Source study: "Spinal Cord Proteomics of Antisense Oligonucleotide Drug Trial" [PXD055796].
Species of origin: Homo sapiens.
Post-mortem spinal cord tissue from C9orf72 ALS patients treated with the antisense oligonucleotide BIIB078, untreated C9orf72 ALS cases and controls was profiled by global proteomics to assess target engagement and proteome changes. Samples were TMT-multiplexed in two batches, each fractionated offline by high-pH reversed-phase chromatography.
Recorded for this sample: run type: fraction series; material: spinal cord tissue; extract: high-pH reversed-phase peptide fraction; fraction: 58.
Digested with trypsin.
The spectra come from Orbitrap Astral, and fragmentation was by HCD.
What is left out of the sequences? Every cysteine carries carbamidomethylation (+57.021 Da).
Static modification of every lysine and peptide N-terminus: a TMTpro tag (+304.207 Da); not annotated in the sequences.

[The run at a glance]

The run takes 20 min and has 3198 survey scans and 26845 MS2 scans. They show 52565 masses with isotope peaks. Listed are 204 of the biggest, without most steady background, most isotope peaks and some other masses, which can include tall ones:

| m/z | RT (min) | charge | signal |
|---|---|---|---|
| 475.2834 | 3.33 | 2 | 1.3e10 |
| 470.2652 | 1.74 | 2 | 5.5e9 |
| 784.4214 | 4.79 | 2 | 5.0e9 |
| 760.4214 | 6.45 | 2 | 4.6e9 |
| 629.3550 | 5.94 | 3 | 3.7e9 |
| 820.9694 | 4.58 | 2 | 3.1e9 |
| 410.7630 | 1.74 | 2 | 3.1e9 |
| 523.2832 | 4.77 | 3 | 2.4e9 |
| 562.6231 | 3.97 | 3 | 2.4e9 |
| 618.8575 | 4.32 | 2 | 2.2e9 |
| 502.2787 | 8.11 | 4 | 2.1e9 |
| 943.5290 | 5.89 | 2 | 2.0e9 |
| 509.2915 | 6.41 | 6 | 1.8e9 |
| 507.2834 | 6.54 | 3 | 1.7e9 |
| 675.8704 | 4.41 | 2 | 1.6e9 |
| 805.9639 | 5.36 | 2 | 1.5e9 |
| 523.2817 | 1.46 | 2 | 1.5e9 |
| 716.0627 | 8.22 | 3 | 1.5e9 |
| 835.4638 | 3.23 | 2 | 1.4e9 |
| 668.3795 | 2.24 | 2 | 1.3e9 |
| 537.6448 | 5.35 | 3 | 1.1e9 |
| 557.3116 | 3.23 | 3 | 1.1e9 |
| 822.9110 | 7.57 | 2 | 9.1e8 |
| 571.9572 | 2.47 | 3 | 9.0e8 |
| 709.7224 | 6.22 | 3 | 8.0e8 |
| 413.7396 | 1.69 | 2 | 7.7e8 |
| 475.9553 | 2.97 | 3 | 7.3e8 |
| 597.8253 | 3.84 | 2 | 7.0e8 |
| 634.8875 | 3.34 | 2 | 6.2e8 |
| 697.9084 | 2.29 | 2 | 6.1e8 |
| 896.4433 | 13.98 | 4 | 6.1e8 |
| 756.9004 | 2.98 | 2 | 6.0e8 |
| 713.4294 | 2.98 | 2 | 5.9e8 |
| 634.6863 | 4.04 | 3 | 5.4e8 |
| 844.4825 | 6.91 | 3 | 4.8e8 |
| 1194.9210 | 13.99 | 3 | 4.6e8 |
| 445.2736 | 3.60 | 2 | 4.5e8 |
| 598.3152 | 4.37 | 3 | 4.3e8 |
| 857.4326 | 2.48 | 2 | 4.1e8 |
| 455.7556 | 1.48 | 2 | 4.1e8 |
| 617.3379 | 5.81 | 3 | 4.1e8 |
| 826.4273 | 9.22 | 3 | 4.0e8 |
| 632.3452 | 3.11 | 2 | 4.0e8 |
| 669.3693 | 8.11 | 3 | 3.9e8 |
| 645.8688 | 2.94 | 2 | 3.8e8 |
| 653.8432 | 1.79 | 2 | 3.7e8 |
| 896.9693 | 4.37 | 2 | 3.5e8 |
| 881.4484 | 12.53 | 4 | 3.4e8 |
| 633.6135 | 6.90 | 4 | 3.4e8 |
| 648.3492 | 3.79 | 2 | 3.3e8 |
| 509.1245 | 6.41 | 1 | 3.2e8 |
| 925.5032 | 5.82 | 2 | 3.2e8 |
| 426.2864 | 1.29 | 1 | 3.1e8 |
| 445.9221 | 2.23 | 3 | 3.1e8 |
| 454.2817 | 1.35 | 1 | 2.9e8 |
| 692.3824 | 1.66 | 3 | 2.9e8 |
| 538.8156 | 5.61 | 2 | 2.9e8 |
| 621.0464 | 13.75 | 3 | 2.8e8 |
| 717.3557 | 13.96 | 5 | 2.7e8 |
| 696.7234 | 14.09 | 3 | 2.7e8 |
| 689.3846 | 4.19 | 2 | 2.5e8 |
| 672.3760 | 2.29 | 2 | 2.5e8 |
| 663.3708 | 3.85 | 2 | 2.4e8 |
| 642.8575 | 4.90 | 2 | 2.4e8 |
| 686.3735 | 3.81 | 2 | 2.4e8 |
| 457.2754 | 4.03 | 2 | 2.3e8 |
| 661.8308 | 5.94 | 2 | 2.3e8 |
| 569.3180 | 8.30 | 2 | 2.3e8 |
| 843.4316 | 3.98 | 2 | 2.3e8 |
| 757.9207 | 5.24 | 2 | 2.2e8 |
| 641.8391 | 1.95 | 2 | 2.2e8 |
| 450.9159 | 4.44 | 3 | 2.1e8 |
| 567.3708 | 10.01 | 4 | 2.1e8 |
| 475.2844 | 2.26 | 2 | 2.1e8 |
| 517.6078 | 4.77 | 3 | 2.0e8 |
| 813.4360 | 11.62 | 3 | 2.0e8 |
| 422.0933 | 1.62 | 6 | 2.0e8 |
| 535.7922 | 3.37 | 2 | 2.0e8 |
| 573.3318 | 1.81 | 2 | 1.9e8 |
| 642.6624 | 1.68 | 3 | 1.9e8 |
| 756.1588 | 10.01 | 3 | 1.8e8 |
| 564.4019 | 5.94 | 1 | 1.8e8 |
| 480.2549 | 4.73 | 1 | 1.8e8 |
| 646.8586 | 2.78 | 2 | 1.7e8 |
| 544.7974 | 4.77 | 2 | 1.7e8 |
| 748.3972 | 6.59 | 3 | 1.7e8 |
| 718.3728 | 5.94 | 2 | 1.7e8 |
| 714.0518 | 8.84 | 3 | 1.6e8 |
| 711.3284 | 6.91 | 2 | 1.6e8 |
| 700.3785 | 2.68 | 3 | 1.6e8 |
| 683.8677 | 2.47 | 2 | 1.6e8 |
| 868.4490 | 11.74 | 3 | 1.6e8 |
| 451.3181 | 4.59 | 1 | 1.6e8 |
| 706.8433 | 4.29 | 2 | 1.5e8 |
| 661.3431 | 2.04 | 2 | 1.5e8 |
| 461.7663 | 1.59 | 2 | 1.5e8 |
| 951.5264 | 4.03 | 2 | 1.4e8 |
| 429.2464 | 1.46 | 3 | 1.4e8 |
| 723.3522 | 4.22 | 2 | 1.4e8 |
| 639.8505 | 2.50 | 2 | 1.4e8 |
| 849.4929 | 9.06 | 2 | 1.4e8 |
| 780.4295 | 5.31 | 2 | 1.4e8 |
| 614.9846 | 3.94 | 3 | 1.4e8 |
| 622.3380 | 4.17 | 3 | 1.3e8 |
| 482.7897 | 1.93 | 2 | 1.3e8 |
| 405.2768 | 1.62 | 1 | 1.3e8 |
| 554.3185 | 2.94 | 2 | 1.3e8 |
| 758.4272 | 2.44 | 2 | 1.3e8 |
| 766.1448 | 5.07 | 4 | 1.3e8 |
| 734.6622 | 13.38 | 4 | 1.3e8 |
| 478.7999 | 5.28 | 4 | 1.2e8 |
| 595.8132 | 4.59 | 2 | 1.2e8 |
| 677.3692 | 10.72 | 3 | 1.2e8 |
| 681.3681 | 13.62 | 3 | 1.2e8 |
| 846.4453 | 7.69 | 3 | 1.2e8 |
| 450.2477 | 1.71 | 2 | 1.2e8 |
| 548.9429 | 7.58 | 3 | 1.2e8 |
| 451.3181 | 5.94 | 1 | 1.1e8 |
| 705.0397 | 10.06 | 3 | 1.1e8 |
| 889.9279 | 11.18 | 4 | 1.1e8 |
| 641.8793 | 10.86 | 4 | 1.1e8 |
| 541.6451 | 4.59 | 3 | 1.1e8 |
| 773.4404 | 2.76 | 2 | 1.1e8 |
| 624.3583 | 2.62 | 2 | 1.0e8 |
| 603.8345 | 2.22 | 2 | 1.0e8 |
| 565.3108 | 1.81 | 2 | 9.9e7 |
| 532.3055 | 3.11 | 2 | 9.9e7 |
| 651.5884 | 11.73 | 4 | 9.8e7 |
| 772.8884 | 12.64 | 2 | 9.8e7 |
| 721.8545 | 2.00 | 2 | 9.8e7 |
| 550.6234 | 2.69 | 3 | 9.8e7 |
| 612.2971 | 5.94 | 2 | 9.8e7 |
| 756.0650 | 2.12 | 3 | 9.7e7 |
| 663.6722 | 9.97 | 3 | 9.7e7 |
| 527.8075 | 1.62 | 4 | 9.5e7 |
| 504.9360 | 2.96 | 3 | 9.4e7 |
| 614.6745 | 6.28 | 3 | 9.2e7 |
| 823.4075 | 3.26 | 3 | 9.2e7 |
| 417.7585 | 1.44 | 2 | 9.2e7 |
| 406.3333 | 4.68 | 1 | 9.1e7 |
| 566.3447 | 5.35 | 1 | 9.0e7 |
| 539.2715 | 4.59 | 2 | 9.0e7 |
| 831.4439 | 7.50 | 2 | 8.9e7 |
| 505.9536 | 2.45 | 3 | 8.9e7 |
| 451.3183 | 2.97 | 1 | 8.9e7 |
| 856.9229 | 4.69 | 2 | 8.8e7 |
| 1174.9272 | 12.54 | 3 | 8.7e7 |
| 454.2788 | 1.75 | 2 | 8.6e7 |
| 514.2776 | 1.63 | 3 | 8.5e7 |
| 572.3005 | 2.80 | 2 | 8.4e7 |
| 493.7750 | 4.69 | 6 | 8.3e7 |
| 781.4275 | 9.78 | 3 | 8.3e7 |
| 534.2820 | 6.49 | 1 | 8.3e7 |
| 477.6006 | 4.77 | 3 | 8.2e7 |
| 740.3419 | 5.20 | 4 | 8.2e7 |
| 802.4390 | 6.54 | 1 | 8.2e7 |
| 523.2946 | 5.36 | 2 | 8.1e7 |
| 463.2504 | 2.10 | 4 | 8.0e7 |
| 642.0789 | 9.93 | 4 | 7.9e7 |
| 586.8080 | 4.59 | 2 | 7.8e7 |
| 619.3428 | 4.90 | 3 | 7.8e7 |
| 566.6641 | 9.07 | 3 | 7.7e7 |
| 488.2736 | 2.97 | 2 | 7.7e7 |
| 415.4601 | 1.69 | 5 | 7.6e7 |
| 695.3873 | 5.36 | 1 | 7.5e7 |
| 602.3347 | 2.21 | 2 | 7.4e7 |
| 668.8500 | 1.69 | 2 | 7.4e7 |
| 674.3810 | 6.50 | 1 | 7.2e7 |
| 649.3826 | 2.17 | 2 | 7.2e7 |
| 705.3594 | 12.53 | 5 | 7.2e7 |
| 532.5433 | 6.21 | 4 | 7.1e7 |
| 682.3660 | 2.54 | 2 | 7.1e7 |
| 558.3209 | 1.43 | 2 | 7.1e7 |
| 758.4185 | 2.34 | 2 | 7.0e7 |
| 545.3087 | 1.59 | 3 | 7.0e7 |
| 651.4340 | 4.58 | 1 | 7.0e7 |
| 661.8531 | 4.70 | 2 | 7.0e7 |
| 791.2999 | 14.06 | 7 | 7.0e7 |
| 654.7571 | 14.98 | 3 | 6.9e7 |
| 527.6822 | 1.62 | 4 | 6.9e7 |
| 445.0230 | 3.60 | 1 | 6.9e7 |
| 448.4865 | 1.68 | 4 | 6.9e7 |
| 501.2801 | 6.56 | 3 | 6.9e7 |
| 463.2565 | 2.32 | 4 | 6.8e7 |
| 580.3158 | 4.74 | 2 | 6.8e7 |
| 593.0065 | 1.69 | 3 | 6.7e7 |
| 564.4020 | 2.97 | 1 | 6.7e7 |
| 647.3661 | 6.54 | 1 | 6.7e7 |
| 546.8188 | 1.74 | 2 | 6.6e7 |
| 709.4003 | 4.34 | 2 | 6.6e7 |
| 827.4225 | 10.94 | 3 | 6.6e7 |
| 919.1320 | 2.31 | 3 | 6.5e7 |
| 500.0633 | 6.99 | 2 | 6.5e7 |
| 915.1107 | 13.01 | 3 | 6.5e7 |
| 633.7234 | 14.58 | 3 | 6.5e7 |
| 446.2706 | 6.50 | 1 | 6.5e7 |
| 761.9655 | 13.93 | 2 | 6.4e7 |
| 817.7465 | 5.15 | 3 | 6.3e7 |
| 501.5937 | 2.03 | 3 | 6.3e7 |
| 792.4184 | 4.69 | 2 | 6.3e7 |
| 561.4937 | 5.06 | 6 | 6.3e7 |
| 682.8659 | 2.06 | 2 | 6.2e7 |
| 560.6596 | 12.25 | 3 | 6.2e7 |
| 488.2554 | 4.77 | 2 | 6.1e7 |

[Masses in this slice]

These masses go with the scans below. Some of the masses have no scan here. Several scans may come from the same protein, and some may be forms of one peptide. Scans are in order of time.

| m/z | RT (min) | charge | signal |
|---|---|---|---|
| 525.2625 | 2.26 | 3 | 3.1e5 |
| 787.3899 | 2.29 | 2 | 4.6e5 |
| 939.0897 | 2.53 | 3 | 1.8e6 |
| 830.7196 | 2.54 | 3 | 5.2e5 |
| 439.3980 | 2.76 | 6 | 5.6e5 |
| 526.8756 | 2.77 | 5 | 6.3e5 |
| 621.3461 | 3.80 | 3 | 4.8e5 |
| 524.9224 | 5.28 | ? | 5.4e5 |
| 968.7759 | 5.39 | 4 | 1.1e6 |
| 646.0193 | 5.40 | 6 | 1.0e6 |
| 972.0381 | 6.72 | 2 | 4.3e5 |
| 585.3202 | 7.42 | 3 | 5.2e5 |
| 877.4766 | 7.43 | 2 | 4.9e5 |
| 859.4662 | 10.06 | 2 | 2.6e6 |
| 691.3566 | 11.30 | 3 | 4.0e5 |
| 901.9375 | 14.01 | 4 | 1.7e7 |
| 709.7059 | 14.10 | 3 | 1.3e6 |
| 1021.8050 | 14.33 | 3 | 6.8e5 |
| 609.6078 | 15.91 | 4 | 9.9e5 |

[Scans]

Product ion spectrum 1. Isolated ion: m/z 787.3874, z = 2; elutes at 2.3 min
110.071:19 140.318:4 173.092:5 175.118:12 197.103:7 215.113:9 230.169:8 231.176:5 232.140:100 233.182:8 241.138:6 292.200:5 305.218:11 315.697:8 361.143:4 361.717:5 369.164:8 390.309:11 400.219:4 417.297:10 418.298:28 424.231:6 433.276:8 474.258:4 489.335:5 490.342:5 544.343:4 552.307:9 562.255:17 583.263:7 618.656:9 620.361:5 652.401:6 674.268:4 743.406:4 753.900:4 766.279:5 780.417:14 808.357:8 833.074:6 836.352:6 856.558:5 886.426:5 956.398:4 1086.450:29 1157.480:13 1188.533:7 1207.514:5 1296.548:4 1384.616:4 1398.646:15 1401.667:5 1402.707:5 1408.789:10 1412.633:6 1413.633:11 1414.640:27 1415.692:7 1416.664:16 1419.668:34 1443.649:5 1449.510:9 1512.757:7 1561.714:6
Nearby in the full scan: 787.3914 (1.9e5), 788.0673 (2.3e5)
Top candidate: LAYSGSESGADGR
Confidence: 99%
From: Uncharacterized protein KIAA0930 (KIAA0930, Q6ICG6)
Fragment matches: 175.12 (y1) | 232.14 (y2) | 562.26 (y6) | 418.30 (b1) | 489.34 (b2) | 652.40 (b3) | 215.11 (y2-NH3) | 674.27 (y7-NH3)

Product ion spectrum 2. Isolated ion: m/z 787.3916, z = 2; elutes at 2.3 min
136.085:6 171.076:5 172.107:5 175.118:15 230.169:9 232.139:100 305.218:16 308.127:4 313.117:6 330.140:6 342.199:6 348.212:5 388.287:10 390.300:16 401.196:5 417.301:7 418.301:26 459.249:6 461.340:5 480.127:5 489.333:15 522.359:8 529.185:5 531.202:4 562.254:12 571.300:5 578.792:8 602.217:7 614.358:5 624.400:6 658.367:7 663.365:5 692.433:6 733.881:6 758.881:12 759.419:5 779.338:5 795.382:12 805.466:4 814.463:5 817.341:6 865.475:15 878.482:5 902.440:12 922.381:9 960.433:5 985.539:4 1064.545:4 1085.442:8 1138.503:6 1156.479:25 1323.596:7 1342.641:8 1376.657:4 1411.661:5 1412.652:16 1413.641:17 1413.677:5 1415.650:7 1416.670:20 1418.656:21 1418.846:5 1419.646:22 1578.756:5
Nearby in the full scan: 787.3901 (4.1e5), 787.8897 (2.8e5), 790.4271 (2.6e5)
The same precursor as scan 1 and at about the same time. Recurring here: that scan's b1, b2, y1, y2 and y6.
Top candidate: LAYSGSESGADGR
Confidence: 99%
From: Uncharacterized protein KIAA0930 (KIAA0930, Q6ICG6)
Fragment matches: 175.12 (y1) | 232.14 (y2) | 562.25 (y6) | 922.38 (y10) | 1085.44 (y11) | 1156.48 (y12) | 418.30 (b1) | 489.33 (b2) | 1342.64 (b11) | 330.14 (y3-NH3) | 817.34 (y9-H2O) | 865.48 (b6-H2O) | 390.30 (a1) | 461.34 (a2) | 624.40 (a3)

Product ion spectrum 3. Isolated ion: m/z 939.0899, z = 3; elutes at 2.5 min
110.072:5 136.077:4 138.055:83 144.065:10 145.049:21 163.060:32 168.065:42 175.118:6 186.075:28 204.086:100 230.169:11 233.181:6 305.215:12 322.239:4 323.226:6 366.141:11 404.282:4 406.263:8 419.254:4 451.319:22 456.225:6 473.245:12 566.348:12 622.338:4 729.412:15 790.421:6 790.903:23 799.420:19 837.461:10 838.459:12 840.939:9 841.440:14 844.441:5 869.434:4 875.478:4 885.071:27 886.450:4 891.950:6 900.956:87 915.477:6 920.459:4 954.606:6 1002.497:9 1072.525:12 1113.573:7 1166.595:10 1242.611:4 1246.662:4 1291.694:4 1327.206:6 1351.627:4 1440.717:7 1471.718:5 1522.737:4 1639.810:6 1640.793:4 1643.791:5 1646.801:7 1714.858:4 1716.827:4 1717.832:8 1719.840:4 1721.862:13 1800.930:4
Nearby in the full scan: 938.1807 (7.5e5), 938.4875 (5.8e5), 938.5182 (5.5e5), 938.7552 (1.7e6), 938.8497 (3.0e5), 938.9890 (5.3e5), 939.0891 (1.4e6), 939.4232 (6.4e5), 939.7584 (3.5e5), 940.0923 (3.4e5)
Top candidate: N[+1216.4229]YTADYDK as its M+1 isotope
Confidence: 90%
From: Erlin-2 (ERLIN2, O94905) (or a close relative)
Fragment matches: 451.32 (y1) | 566.35 (y2) | 729.41 (y3) | 844.44 (y4) | 915.48 (y5) | 419.25 (b1) | 869.43 (b5) | 841.44 (a5) | 138.06 (oxonium HexNAc fragment) | 144.07 (oxonium HexNAc fragment) | 168.07 (oxonium HexNAc-2H2O) | 186.08 (oxonium HexNAc-H2O) | 204.09 (oxonium HexNAc) | 366.14 (oxonium HexHexNAc) | 799.42 (Y0²⁺) | 900.96 (Y1²⁺) | 1002.50 (Y2²⁺) | 1800.93 (Y1) | 136.08 (imm Y) | 305.22 (cleaved tag)

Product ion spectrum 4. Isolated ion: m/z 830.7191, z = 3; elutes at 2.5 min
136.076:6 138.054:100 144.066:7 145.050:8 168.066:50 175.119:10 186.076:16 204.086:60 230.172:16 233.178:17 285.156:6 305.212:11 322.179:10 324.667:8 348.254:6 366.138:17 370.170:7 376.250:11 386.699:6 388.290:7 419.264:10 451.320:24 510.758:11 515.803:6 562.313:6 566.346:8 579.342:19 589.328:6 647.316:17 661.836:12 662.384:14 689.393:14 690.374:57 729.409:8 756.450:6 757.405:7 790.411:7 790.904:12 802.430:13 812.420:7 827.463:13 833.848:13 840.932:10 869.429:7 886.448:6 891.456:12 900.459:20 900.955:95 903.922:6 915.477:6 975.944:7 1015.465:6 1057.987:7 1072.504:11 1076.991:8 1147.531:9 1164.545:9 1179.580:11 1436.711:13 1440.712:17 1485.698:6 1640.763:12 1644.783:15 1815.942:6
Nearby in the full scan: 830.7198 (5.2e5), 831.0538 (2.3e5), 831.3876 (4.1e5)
Top candidate: N[+892.3172]YTADYDK
Confidence: 90%
From: Erlin-2 (ERLIN2, O94905) (or a close relative)
Fragment matches: 451.32 (y1) | 566.35 (y2) | 729.41 (y3) | 915.48 (y5) | 1179.58 (y7) | 419.26 (b1) | 869.43 (b5) | 1147.53 (b7) | 1015.47 (b6-NH3) | 138.05 (oxonium HexNAc fragment) | 144.07 (oxonium HexNAc fragment) | 168.07 (oxonium HexNAc-2H2O) | 186.08 (oxonium HexNAc-H2O) | 204.09 (oxonium HexNAc) | 366.14 (oxonium HexHexNAc) | 900.96 (Y1²⁺) | 1164.55 (Y4²⁺) | 136.08 (imm Y) | 305.21 (cleaved tag)

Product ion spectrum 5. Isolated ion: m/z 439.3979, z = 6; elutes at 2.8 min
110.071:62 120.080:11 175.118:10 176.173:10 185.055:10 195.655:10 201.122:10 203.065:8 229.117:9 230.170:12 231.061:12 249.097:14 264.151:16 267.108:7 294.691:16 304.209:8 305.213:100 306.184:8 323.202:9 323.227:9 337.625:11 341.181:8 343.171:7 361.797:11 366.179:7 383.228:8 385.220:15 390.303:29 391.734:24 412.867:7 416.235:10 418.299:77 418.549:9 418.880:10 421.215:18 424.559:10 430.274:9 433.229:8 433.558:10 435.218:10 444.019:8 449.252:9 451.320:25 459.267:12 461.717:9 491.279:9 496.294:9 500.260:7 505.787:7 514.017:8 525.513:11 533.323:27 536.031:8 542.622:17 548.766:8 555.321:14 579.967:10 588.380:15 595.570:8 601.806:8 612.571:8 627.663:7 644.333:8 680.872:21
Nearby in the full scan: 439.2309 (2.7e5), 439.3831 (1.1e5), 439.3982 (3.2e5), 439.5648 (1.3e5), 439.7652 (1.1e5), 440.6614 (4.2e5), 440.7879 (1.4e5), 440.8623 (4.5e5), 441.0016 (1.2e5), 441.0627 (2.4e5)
Top candidate: LDDDLEHQGGHVLDHGHK as its M+1 isotope
Confidence: 99%
From: Kininogen-1 (KNG1, P01042)
Fragment matches: 451.32 (y1) | 588.38 (y2) | 294.69 (y2²⁺) | 323.20 (y3²⁺) | 391.73 (y4²⁺) | 449.25 (y5²⁺) | 505.79 (y6²⁺) | 555.32 (y7²⁺) | 416.24 (y8³⁺) | 680.87 (y10²⁺) | 542.62 (y12³⁺) | 418.30 (b1) | 533.32 (b2) | 390.30 (a1) | 366.18 (internal LDH) | 110.07 (imm H) | 305.21 (cleaved tag)

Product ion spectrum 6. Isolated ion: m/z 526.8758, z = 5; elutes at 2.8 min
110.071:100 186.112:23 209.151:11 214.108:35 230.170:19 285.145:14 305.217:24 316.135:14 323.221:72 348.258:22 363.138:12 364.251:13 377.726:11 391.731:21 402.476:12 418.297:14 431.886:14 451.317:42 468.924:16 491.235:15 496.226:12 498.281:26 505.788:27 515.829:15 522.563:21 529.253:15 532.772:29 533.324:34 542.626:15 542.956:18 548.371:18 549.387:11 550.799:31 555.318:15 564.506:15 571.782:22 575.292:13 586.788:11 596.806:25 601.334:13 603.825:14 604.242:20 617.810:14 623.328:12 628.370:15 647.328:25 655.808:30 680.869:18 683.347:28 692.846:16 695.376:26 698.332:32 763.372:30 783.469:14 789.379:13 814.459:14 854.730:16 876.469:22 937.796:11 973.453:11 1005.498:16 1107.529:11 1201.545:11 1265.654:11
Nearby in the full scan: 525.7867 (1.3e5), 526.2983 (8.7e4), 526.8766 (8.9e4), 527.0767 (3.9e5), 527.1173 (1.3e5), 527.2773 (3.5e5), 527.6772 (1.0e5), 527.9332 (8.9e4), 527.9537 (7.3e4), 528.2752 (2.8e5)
Top candidate: LDDDLEHQGGHVLDHGHK
Confidence: 99%
From: Kininogen-1 (KNG1, P01042)
Fragment matches: 451.32 (y1) | 391.73 (y4²⁺) | 505.79 (y6²⁺) | 555.32 (y7²⁺) | 680.87 (y10²⁺) | 542.63 (y12³⁺) | 623.33 (y14³⁺) | 418.30 (b1) | 533.32 (b2) | 763.37 (b4) | 876.47 (b5) | 1005.50 (b6) | 571.78 (b7²⁺) | 628.37 (y3-NH3) | 655.81 (b9-NH3²⁺) | 110.07 (imm H) | 542.96 (y12³⁺ isotope)

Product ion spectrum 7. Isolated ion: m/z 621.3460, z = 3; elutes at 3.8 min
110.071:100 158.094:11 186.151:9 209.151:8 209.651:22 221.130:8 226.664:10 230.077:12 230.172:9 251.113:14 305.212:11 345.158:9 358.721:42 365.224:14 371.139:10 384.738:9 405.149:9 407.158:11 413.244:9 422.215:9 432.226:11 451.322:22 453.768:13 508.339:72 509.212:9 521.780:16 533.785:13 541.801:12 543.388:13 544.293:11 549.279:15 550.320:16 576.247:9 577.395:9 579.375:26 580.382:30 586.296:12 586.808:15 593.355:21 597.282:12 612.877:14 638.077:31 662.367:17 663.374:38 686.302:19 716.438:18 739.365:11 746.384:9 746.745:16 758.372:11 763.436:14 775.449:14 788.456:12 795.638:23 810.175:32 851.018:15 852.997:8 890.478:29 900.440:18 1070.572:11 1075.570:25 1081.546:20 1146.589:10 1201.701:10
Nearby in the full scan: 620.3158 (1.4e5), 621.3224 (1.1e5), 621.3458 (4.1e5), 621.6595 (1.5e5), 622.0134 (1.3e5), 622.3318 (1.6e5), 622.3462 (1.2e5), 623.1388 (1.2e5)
Top candidate: EDLLN[+0.9840]NAAHAGK
Confidence: 90%
Next best: EDLLNN[+0.9840]AAHAGK, probability 5%
From: 4-aminobutyrate aminotransferase, mitochondrial (ABAT, P80404)
Fragment matches for the leading candidate: 451.32 (y1) | 508.34 (y2) | 579.38 (y3) | 716.44 (y4) | 358.72 (y4²⁺) | 544.29 (y8²⁺) | 549.28 (b2) | 662.37 (b3) | 775.45 (b4) | 890.48 (b5) | 1075.57 (b7) | 1146.59 (b8) | 110.07 (imm H) | 305.21 (cleaved tag)

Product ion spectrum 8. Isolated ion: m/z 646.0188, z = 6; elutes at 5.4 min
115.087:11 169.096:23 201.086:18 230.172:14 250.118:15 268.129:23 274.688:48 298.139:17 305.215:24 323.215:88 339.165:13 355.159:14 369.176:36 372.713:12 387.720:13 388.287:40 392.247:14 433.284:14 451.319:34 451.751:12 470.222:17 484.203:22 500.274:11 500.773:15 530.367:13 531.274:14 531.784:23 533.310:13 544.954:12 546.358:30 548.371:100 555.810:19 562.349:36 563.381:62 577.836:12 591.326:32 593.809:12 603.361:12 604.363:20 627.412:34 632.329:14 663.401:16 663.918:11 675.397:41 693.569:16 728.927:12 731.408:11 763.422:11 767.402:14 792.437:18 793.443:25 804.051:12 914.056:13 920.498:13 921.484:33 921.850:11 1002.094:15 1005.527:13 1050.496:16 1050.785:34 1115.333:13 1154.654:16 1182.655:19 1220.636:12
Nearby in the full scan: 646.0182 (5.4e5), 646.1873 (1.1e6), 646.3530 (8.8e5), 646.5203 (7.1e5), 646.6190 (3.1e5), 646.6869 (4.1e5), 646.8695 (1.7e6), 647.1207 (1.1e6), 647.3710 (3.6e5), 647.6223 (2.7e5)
Top candidate: SVATEERAAPSTAPAEATPPKPGEAEAPPK as its M+1 isotope
Confidence: 70%
Next best: none of these, probability 30%
From: BAG family molecular chaperone regulator 3 (BAG3, O95817), if the peptide is right
Fragment matches: 451.32 (y1) | 548.37 (y2) | 274.69 (y2²⁺) | 323.22 (y3²⁺) | 392.25 (b1) | 562.35 (b3) | 663.40 (b4) | 792.44 (b5) | 921.48 (b6) | 627.41 (y3-H2O) | 591.33 (y9-H2O²⁺) | 298.14 (internal PAE) | 355.16 (internal PGEA) | 369.18 (internal APAE) | 470.22 (internal PAEAT) | 484.20 (internal PGEAE) | 305.22 (cleaved tag) | 793.44 (b5 isotope)

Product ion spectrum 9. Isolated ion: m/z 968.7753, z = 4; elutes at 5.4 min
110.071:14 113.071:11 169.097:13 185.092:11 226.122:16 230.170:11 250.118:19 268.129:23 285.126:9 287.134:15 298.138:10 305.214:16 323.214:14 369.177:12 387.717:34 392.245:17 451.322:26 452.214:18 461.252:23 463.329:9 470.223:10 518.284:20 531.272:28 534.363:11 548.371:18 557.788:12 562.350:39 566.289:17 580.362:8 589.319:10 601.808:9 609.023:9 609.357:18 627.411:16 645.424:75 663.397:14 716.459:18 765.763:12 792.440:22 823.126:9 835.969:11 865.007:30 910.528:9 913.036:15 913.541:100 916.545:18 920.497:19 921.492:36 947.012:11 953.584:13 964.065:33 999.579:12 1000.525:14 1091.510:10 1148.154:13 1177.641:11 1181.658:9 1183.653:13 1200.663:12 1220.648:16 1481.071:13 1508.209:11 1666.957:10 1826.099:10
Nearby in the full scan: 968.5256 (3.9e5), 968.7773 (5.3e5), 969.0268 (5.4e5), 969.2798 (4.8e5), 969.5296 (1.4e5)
Top candidate: SVATEERAAPSTAPAEATPPKPGEAEAPPK as its M+2 isotope
Confidence: 90%
From: BAG family molecular chaperone regulator 3 (BAG3, O95817)
Fragment matches: 451.32 (y1) | 548.37 (y2) | 645.42 (y3) | 323.21 (y3²⁺) | 716.46 (y4) | 916.55 (y6) | 865.01 (y11²⁺) | 913.54 (y12²⁺) | 609.36 (y12³⁺) | 964.07 (y13²⁺) | 999.58 (y14²⁺) | 1148.15 (y17²⁺) | 765.76 (y17³⁺) | 1183.65 (y18²⁺) | 823.13 (y19³⁺) | 392.25 (b1) | 562.35 (b3) | 663.40 (b4) | 792.44 (b5) | 921.49 (b6) | 627.41 (y3-H2O) | 1181.66 (y9-H2O) | 534.36 (a3) | 169.10 (internal AP) | 185.09 (internal PS) | 298.14 (internal PAE) | 369.18 (internal APAE) | 470.22 (internal PAEAT) | 910.53 (internal PPKPGE) | 305.21 (cleaved tag)

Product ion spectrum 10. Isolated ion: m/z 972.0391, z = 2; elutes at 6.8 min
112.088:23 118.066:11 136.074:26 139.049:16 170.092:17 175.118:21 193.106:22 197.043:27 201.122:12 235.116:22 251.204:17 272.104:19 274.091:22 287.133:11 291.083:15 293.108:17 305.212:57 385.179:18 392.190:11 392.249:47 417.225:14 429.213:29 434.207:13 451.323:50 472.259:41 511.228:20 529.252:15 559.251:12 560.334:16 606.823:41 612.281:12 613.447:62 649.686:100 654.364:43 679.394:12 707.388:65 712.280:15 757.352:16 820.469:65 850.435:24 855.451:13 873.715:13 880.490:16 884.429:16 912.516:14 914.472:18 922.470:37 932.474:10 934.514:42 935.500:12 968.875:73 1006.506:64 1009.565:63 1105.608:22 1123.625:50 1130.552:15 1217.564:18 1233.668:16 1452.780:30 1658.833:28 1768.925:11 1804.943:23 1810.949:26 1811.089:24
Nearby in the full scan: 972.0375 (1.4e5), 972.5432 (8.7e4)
Top candidate: SVSEINPTTQMK
Confidence: 99%
From: Kininogen-1 (KNG1, P01042)
Fragment matches: 451.32 (y1) | 912.52 (y5) | 1009.57 (y6) | 1123.63 (y7) | 1452.78 (y10) | 392.25 (b1) | 707.39 (b4) | 820.47 (b5) | 934.51 (b6) | 1233.67 (b9) | 1105.61 (y7-H2O) | 560.33 (b3-H2O) | 679.39 (a4)

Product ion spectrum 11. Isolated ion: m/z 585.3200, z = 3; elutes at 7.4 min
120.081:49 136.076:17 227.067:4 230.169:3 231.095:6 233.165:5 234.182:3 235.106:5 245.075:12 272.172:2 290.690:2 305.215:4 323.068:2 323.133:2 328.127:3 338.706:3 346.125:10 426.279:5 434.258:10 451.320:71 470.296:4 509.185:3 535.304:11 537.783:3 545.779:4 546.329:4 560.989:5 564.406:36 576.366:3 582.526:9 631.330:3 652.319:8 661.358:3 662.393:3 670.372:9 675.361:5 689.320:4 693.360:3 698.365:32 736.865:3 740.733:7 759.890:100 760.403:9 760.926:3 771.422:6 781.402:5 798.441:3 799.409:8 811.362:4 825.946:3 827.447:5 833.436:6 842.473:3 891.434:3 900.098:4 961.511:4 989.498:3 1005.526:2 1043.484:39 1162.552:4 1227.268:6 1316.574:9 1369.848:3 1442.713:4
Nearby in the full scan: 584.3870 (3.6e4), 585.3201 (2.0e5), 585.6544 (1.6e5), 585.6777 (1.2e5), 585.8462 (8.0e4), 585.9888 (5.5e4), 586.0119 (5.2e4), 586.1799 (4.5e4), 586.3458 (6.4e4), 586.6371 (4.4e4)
Top candidate: ETYTEDFIK
Confidence: 99%
From: Small ribosomal subunit protein uS9m (MRPS9, P82933)
Fragment matches: 451.32 (y1) | 564.41 (y2) | 434.26 (b1) | 535.30 (b2) | 698.37 (b3) | 799.41 (b4) | 1043.48 (b6) | 781.40 (b4-H2O) | 670.37 (a3) | 771.42 (a4) | 227.07 (internal ED-H2O) | 231.10 (internal TE) | 245.08 (internal ED) | 346.13 (internal TED) | 509.19 (internal YTED) | 120.08 (imm F) | 136.08 (imm Y) | 305.22 (cleaved tag)

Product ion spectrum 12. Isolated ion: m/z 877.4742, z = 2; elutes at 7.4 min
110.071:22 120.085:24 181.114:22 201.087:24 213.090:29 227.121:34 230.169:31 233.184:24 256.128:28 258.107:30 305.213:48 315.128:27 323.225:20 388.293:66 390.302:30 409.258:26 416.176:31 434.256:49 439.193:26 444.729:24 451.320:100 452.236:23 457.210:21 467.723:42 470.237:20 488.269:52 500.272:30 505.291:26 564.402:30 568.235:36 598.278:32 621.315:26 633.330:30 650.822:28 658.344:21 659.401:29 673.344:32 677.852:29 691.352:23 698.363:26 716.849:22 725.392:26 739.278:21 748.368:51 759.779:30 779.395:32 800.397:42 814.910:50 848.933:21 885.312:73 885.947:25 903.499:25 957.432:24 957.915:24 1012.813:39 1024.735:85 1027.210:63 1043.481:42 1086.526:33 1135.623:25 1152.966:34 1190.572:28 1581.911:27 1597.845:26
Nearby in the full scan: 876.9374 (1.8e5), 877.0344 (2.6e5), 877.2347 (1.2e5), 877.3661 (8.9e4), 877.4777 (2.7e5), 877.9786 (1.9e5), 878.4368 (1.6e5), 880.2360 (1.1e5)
Same neutral mass as scan 11, at another charge and at about the same time. Shared peaks include that scan's b1, b3, b6, y1 and y2.
Top candidate: ETYTEDFIK
Confidence: 90%
From: Small ribosomal subunit protein uS9m (MRPS9, P82933)
Fragment matches: 451.32 (y1) | 564.40 (y2) | 434.26 (b1) | 698.36 (b3) | 1043.48 (b6) | 305.21 (cleaved tag)

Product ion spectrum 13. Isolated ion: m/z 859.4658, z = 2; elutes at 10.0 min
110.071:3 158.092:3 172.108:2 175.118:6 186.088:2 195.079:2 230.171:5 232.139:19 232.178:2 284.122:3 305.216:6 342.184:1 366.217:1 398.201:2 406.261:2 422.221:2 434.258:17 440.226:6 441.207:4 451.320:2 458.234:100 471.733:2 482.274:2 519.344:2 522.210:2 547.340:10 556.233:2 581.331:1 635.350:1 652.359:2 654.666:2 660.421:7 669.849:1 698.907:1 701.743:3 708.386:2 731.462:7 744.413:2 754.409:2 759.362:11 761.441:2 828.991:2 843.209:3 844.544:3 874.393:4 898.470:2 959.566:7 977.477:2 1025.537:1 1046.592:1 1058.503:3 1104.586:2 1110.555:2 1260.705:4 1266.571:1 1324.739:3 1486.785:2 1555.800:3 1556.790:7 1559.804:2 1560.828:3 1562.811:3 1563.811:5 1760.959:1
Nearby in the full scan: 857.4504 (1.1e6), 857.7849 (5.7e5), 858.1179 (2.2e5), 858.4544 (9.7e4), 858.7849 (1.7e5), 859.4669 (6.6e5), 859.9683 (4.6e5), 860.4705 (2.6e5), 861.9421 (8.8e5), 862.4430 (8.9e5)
Top candidate: ELLALDSVDPEGR
Confidence: 99%
From: BAG family molecular chaperone regulator 3 (BAG3, O95817)
Fragment matches: 175.12 (y1) | 232.14 (y2) | 458.23 (y4) | 759.36 (y7) | 874.39 (y8) | 1058.50 (y10) | 434.26 (b1) | 547.34 (b2) | 660.42 (b3) | 731.46 (b4) | 844.54 (b5) | 959.57 (b6) | 1046.59 (b7) | 1260.71 (b9) | 1486.79 (b11) | 158.09 (y1-NH3) | 440.23 (y4-H2O) | 441.21 (y4-NH3) | 556.23 (y5-NH3) | 406.26 (a1) | 519.34 (a2) | 284.12 (internal PEG)

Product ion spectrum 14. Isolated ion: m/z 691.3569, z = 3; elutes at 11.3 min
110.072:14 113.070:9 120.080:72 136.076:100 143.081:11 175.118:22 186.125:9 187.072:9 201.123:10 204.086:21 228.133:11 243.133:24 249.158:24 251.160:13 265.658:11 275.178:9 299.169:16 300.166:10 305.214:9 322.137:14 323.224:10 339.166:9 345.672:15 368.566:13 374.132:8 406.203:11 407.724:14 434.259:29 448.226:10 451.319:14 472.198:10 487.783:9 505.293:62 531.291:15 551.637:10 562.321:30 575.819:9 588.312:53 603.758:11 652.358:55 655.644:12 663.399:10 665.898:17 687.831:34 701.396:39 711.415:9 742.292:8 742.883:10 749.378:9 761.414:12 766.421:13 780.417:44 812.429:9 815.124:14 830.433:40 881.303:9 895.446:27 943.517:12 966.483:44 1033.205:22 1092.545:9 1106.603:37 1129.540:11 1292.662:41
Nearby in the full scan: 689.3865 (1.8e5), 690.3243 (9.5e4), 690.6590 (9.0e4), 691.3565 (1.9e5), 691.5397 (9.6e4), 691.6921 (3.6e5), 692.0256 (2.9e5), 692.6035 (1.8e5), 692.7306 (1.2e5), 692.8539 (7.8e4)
Top candidate: EAFQN[+0.9840]AYLELGGLGER
Confidence: 99%
From: Sodium/potassium-transporting ATPase subunit alpha-3 (ATP1A3, P13637) (or a close relative)
Fragment matches: 175.12 (y1) | 531.29 (y5) | 588.31 (y6) | 701.40 (y7) | 830.43 (y8) | 943.52 (y9) | 1106.60 (y10) | 1292.66 (y12) | 434.26 (b1) | 505.29 (b2) | 652.36 (b3) | 780.42 (b4) | 895.45 (b5) | 966.48 (b6) | 1129.54 (b7) | 812.43 (y8-H2O) | 187.07 (internal N[+0.9840]A) | 228.13 (internal LGG) | 243.13 (internal LE) | 120.08 (imm F) | 136.08 (imm Y) | 305.21 (cleaved tag)

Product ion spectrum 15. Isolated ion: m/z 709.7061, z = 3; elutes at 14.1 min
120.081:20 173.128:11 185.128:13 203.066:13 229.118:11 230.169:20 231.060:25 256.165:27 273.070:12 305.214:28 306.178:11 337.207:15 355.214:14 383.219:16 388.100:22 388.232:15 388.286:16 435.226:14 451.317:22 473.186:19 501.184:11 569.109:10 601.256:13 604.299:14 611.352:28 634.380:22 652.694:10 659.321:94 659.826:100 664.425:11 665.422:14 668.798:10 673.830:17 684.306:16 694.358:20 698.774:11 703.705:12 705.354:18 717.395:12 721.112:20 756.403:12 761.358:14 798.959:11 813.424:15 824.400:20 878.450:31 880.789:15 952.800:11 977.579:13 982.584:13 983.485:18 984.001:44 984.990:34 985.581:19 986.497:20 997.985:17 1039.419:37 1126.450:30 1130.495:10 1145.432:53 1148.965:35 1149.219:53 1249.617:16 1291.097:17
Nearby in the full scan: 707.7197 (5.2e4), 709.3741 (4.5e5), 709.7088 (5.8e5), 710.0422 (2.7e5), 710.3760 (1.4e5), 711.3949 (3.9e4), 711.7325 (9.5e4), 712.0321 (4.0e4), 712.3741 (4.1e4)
Top candidate: not identified

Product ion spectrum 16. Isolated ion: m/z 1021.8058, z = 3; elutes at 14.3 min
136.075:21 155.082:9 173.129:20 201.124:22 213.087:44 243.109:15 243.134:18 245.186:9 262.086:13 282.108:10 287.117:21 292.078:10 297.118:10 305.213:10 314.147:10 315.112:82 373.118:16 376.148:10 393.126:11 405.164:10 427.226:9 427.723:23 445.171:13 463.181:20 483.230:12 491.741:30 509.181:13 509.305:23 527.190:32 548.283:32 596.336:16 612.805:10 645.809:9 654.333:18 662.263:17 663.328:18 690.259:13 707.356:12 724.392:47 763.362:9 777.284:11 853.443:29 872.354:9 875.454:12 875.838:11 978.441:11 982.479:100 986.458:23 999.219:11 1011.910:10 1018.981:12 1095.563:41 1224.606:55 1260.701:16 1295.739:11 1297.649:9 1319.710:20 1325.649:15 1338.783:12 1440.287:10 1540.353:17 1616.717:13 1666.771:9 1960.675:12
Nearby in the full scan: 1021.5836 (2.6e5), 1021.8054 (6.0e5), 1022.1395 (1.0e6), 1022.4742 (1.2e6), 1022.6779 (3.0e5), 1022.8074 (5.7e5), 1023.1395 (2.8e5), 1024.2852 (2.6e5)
Top candidate: GFSQEELETCMINQAPGCPDYSIL
Confidence: 90%
From: 4-aminobutyrate aminotransferase, mitochondrial (ABAT, P80404)
Fragment matches: 245.19 (y2) | 707.36 (y6) | 509.31 (b2) | 596.34 (b3) | 724.39 (b4) | 853.44 (b5) | 982.48 (b6) | 1095.56 (b7) | 1224.61 (b8) | 1325.65 (b9) | 1616.72 (b11) | 1297.65 (a9) | 314.15 (internal NQA) | 315.11 (internal PGC) | 373.12 (internal CPD) | 376.15 (internal PDY) | 393.13 (internal TCM) | 405.16 (internal CMI) | 427.23 (internal INQA) | 463.18 (internal PDYS) | 527.19 (internal PGCPD) | 690.26 (internal PGCPDY) | 136.08 (imm Y) | 305.21 (cleaved tag)

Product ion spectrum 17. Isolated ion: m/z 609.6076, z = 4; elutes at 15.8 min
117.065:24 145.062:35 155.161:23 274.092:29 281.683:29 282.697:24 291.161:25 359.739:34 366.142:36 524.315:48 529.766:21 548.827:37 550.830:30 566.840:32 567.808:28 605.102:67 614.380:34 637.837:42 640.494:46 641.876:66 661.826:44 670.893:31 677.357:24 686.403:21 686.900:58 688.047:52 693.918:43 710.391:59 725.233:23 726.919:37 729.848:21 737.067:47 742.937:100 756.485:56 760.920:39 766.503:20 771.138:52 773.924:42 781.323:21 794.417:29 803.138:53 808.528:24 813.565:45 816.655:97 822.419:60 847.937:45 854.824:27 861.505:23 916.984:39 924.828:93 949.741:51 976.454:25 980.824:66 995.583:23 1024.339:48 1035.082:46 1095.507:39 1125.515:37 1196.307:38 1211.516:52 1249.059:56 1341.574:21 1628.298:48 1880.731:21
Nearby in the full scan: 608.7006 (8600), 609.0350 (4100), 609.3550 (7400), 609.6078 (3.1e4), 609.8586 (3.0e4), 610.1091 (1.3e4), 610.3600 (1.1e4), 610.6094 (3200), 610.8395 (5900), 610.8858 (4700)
Top candidate: EAIGAVIHYLLQVGSEK
Confidence: 60%
Next best: none of these, probability 40%
From: Neurochondrin (NCDN, Q9UBB6), if the peptide is right
Fragment matches: 670.89 (y9²⁺) | 686.40 (b10²⁺) | 742.94 (b11²⁺) | 281.68 (y2-H2O²⁺) | 605.10 (parent-H2O⁴⁺)

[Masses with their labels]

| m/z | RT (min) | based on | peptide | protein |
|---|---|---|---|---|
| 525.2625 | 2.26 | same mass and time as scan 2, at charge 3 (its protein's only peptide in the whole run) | LAYSGSESGADGR | KIAA0930 (rests on one peptide) |
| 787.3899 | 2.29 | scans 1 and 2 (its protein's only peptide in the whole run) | LAYSGSESGADGR | KIAA0930 (rests on one peptide) |
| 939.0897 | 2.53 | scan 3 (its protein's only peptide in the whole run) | N[+1216.4229]YTADYDK as its M+1 isotope | ERLIN2 (or a close relative) (rests on one peptide) |
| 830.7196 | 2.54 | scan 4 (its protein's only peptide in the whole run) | N[+892.3172]YTADYDK | ERLIN2 (or a close relative) (rests on one peptide) |
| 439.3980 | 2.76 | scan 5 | LDDDLEHQGGHVLDHGHK as its M+1 isotope | KNG1 |
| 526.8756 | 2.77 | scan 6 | LDDDLEHQGGHVLDHGHK | KNG1 |
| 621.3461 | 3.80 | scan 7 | EDLLN[+0.9840]NAAHAGK (site uncertain) | ABAT |
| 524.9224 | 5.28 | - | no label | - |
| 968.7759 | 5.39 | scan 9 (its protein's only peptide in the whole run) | SVATEERAAPSTAPAEATPPKPGEAEAPPK as its M+2 isotope | BAG3 (rests on one peptide) |
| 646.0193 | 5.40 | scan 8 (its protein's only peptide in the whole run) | SVATEERAAPSTAPAEATPPKPGEAEAPPK as its M+1 isotope (uncertain) | BAG3, if the peptide is right (rests on one peptide) |
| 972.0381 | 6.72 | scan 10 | SVSEINPTTQMK | KNG1 |
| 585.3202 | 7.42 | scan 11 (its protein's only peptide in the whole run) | ETYTEDFIK | MRPS9 (rests on one peptide) |
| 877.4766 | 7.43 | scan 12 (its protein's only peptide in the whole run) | ETYTEDFIK | MRPS9 (rests on one peptide) |
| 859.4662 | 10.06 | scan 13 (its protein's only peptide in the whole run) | ELLALDSVDPEGR | BAG3 (rests on one peptide) |
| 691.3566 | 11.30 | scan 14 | EAFQN[+0.9840]AYLELGGLGER | ATP1A3 (or a close relative) |
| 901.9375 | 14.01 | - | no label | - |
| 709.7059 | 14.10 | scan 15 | no label | - |
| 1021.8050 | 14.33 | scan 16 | GFSQEELETCMINQAPGCPDYSIL | ABAT |
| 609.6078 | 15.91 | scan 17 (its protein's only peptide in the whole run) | EAIGAVIHYLLQVGSEK (uncertain) | NCDN, if the peptide is right (rests on one peptide) |

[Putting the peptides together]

- Scans 5, 6 and 10: 2 peptides of Kininogen-1 (KNG1, P01042). These scans cover residues 479-496 and 621-632 of its 644 residues.
- Scans 7 and 16: 2 peptides of 4-aminobutyrate aminotransferase, mitochondrial (ABAT, P80404). These scans cover residues 188-211 and 402-413 of its 500 residues.
- Scans 9 and 13: 2 peptides of BAG family molecular chaperone regulator 3 (BAG3, O95817). These scans cover residues 389-418 and 461-473 of its 575 residues. Scan 8 may belong here too.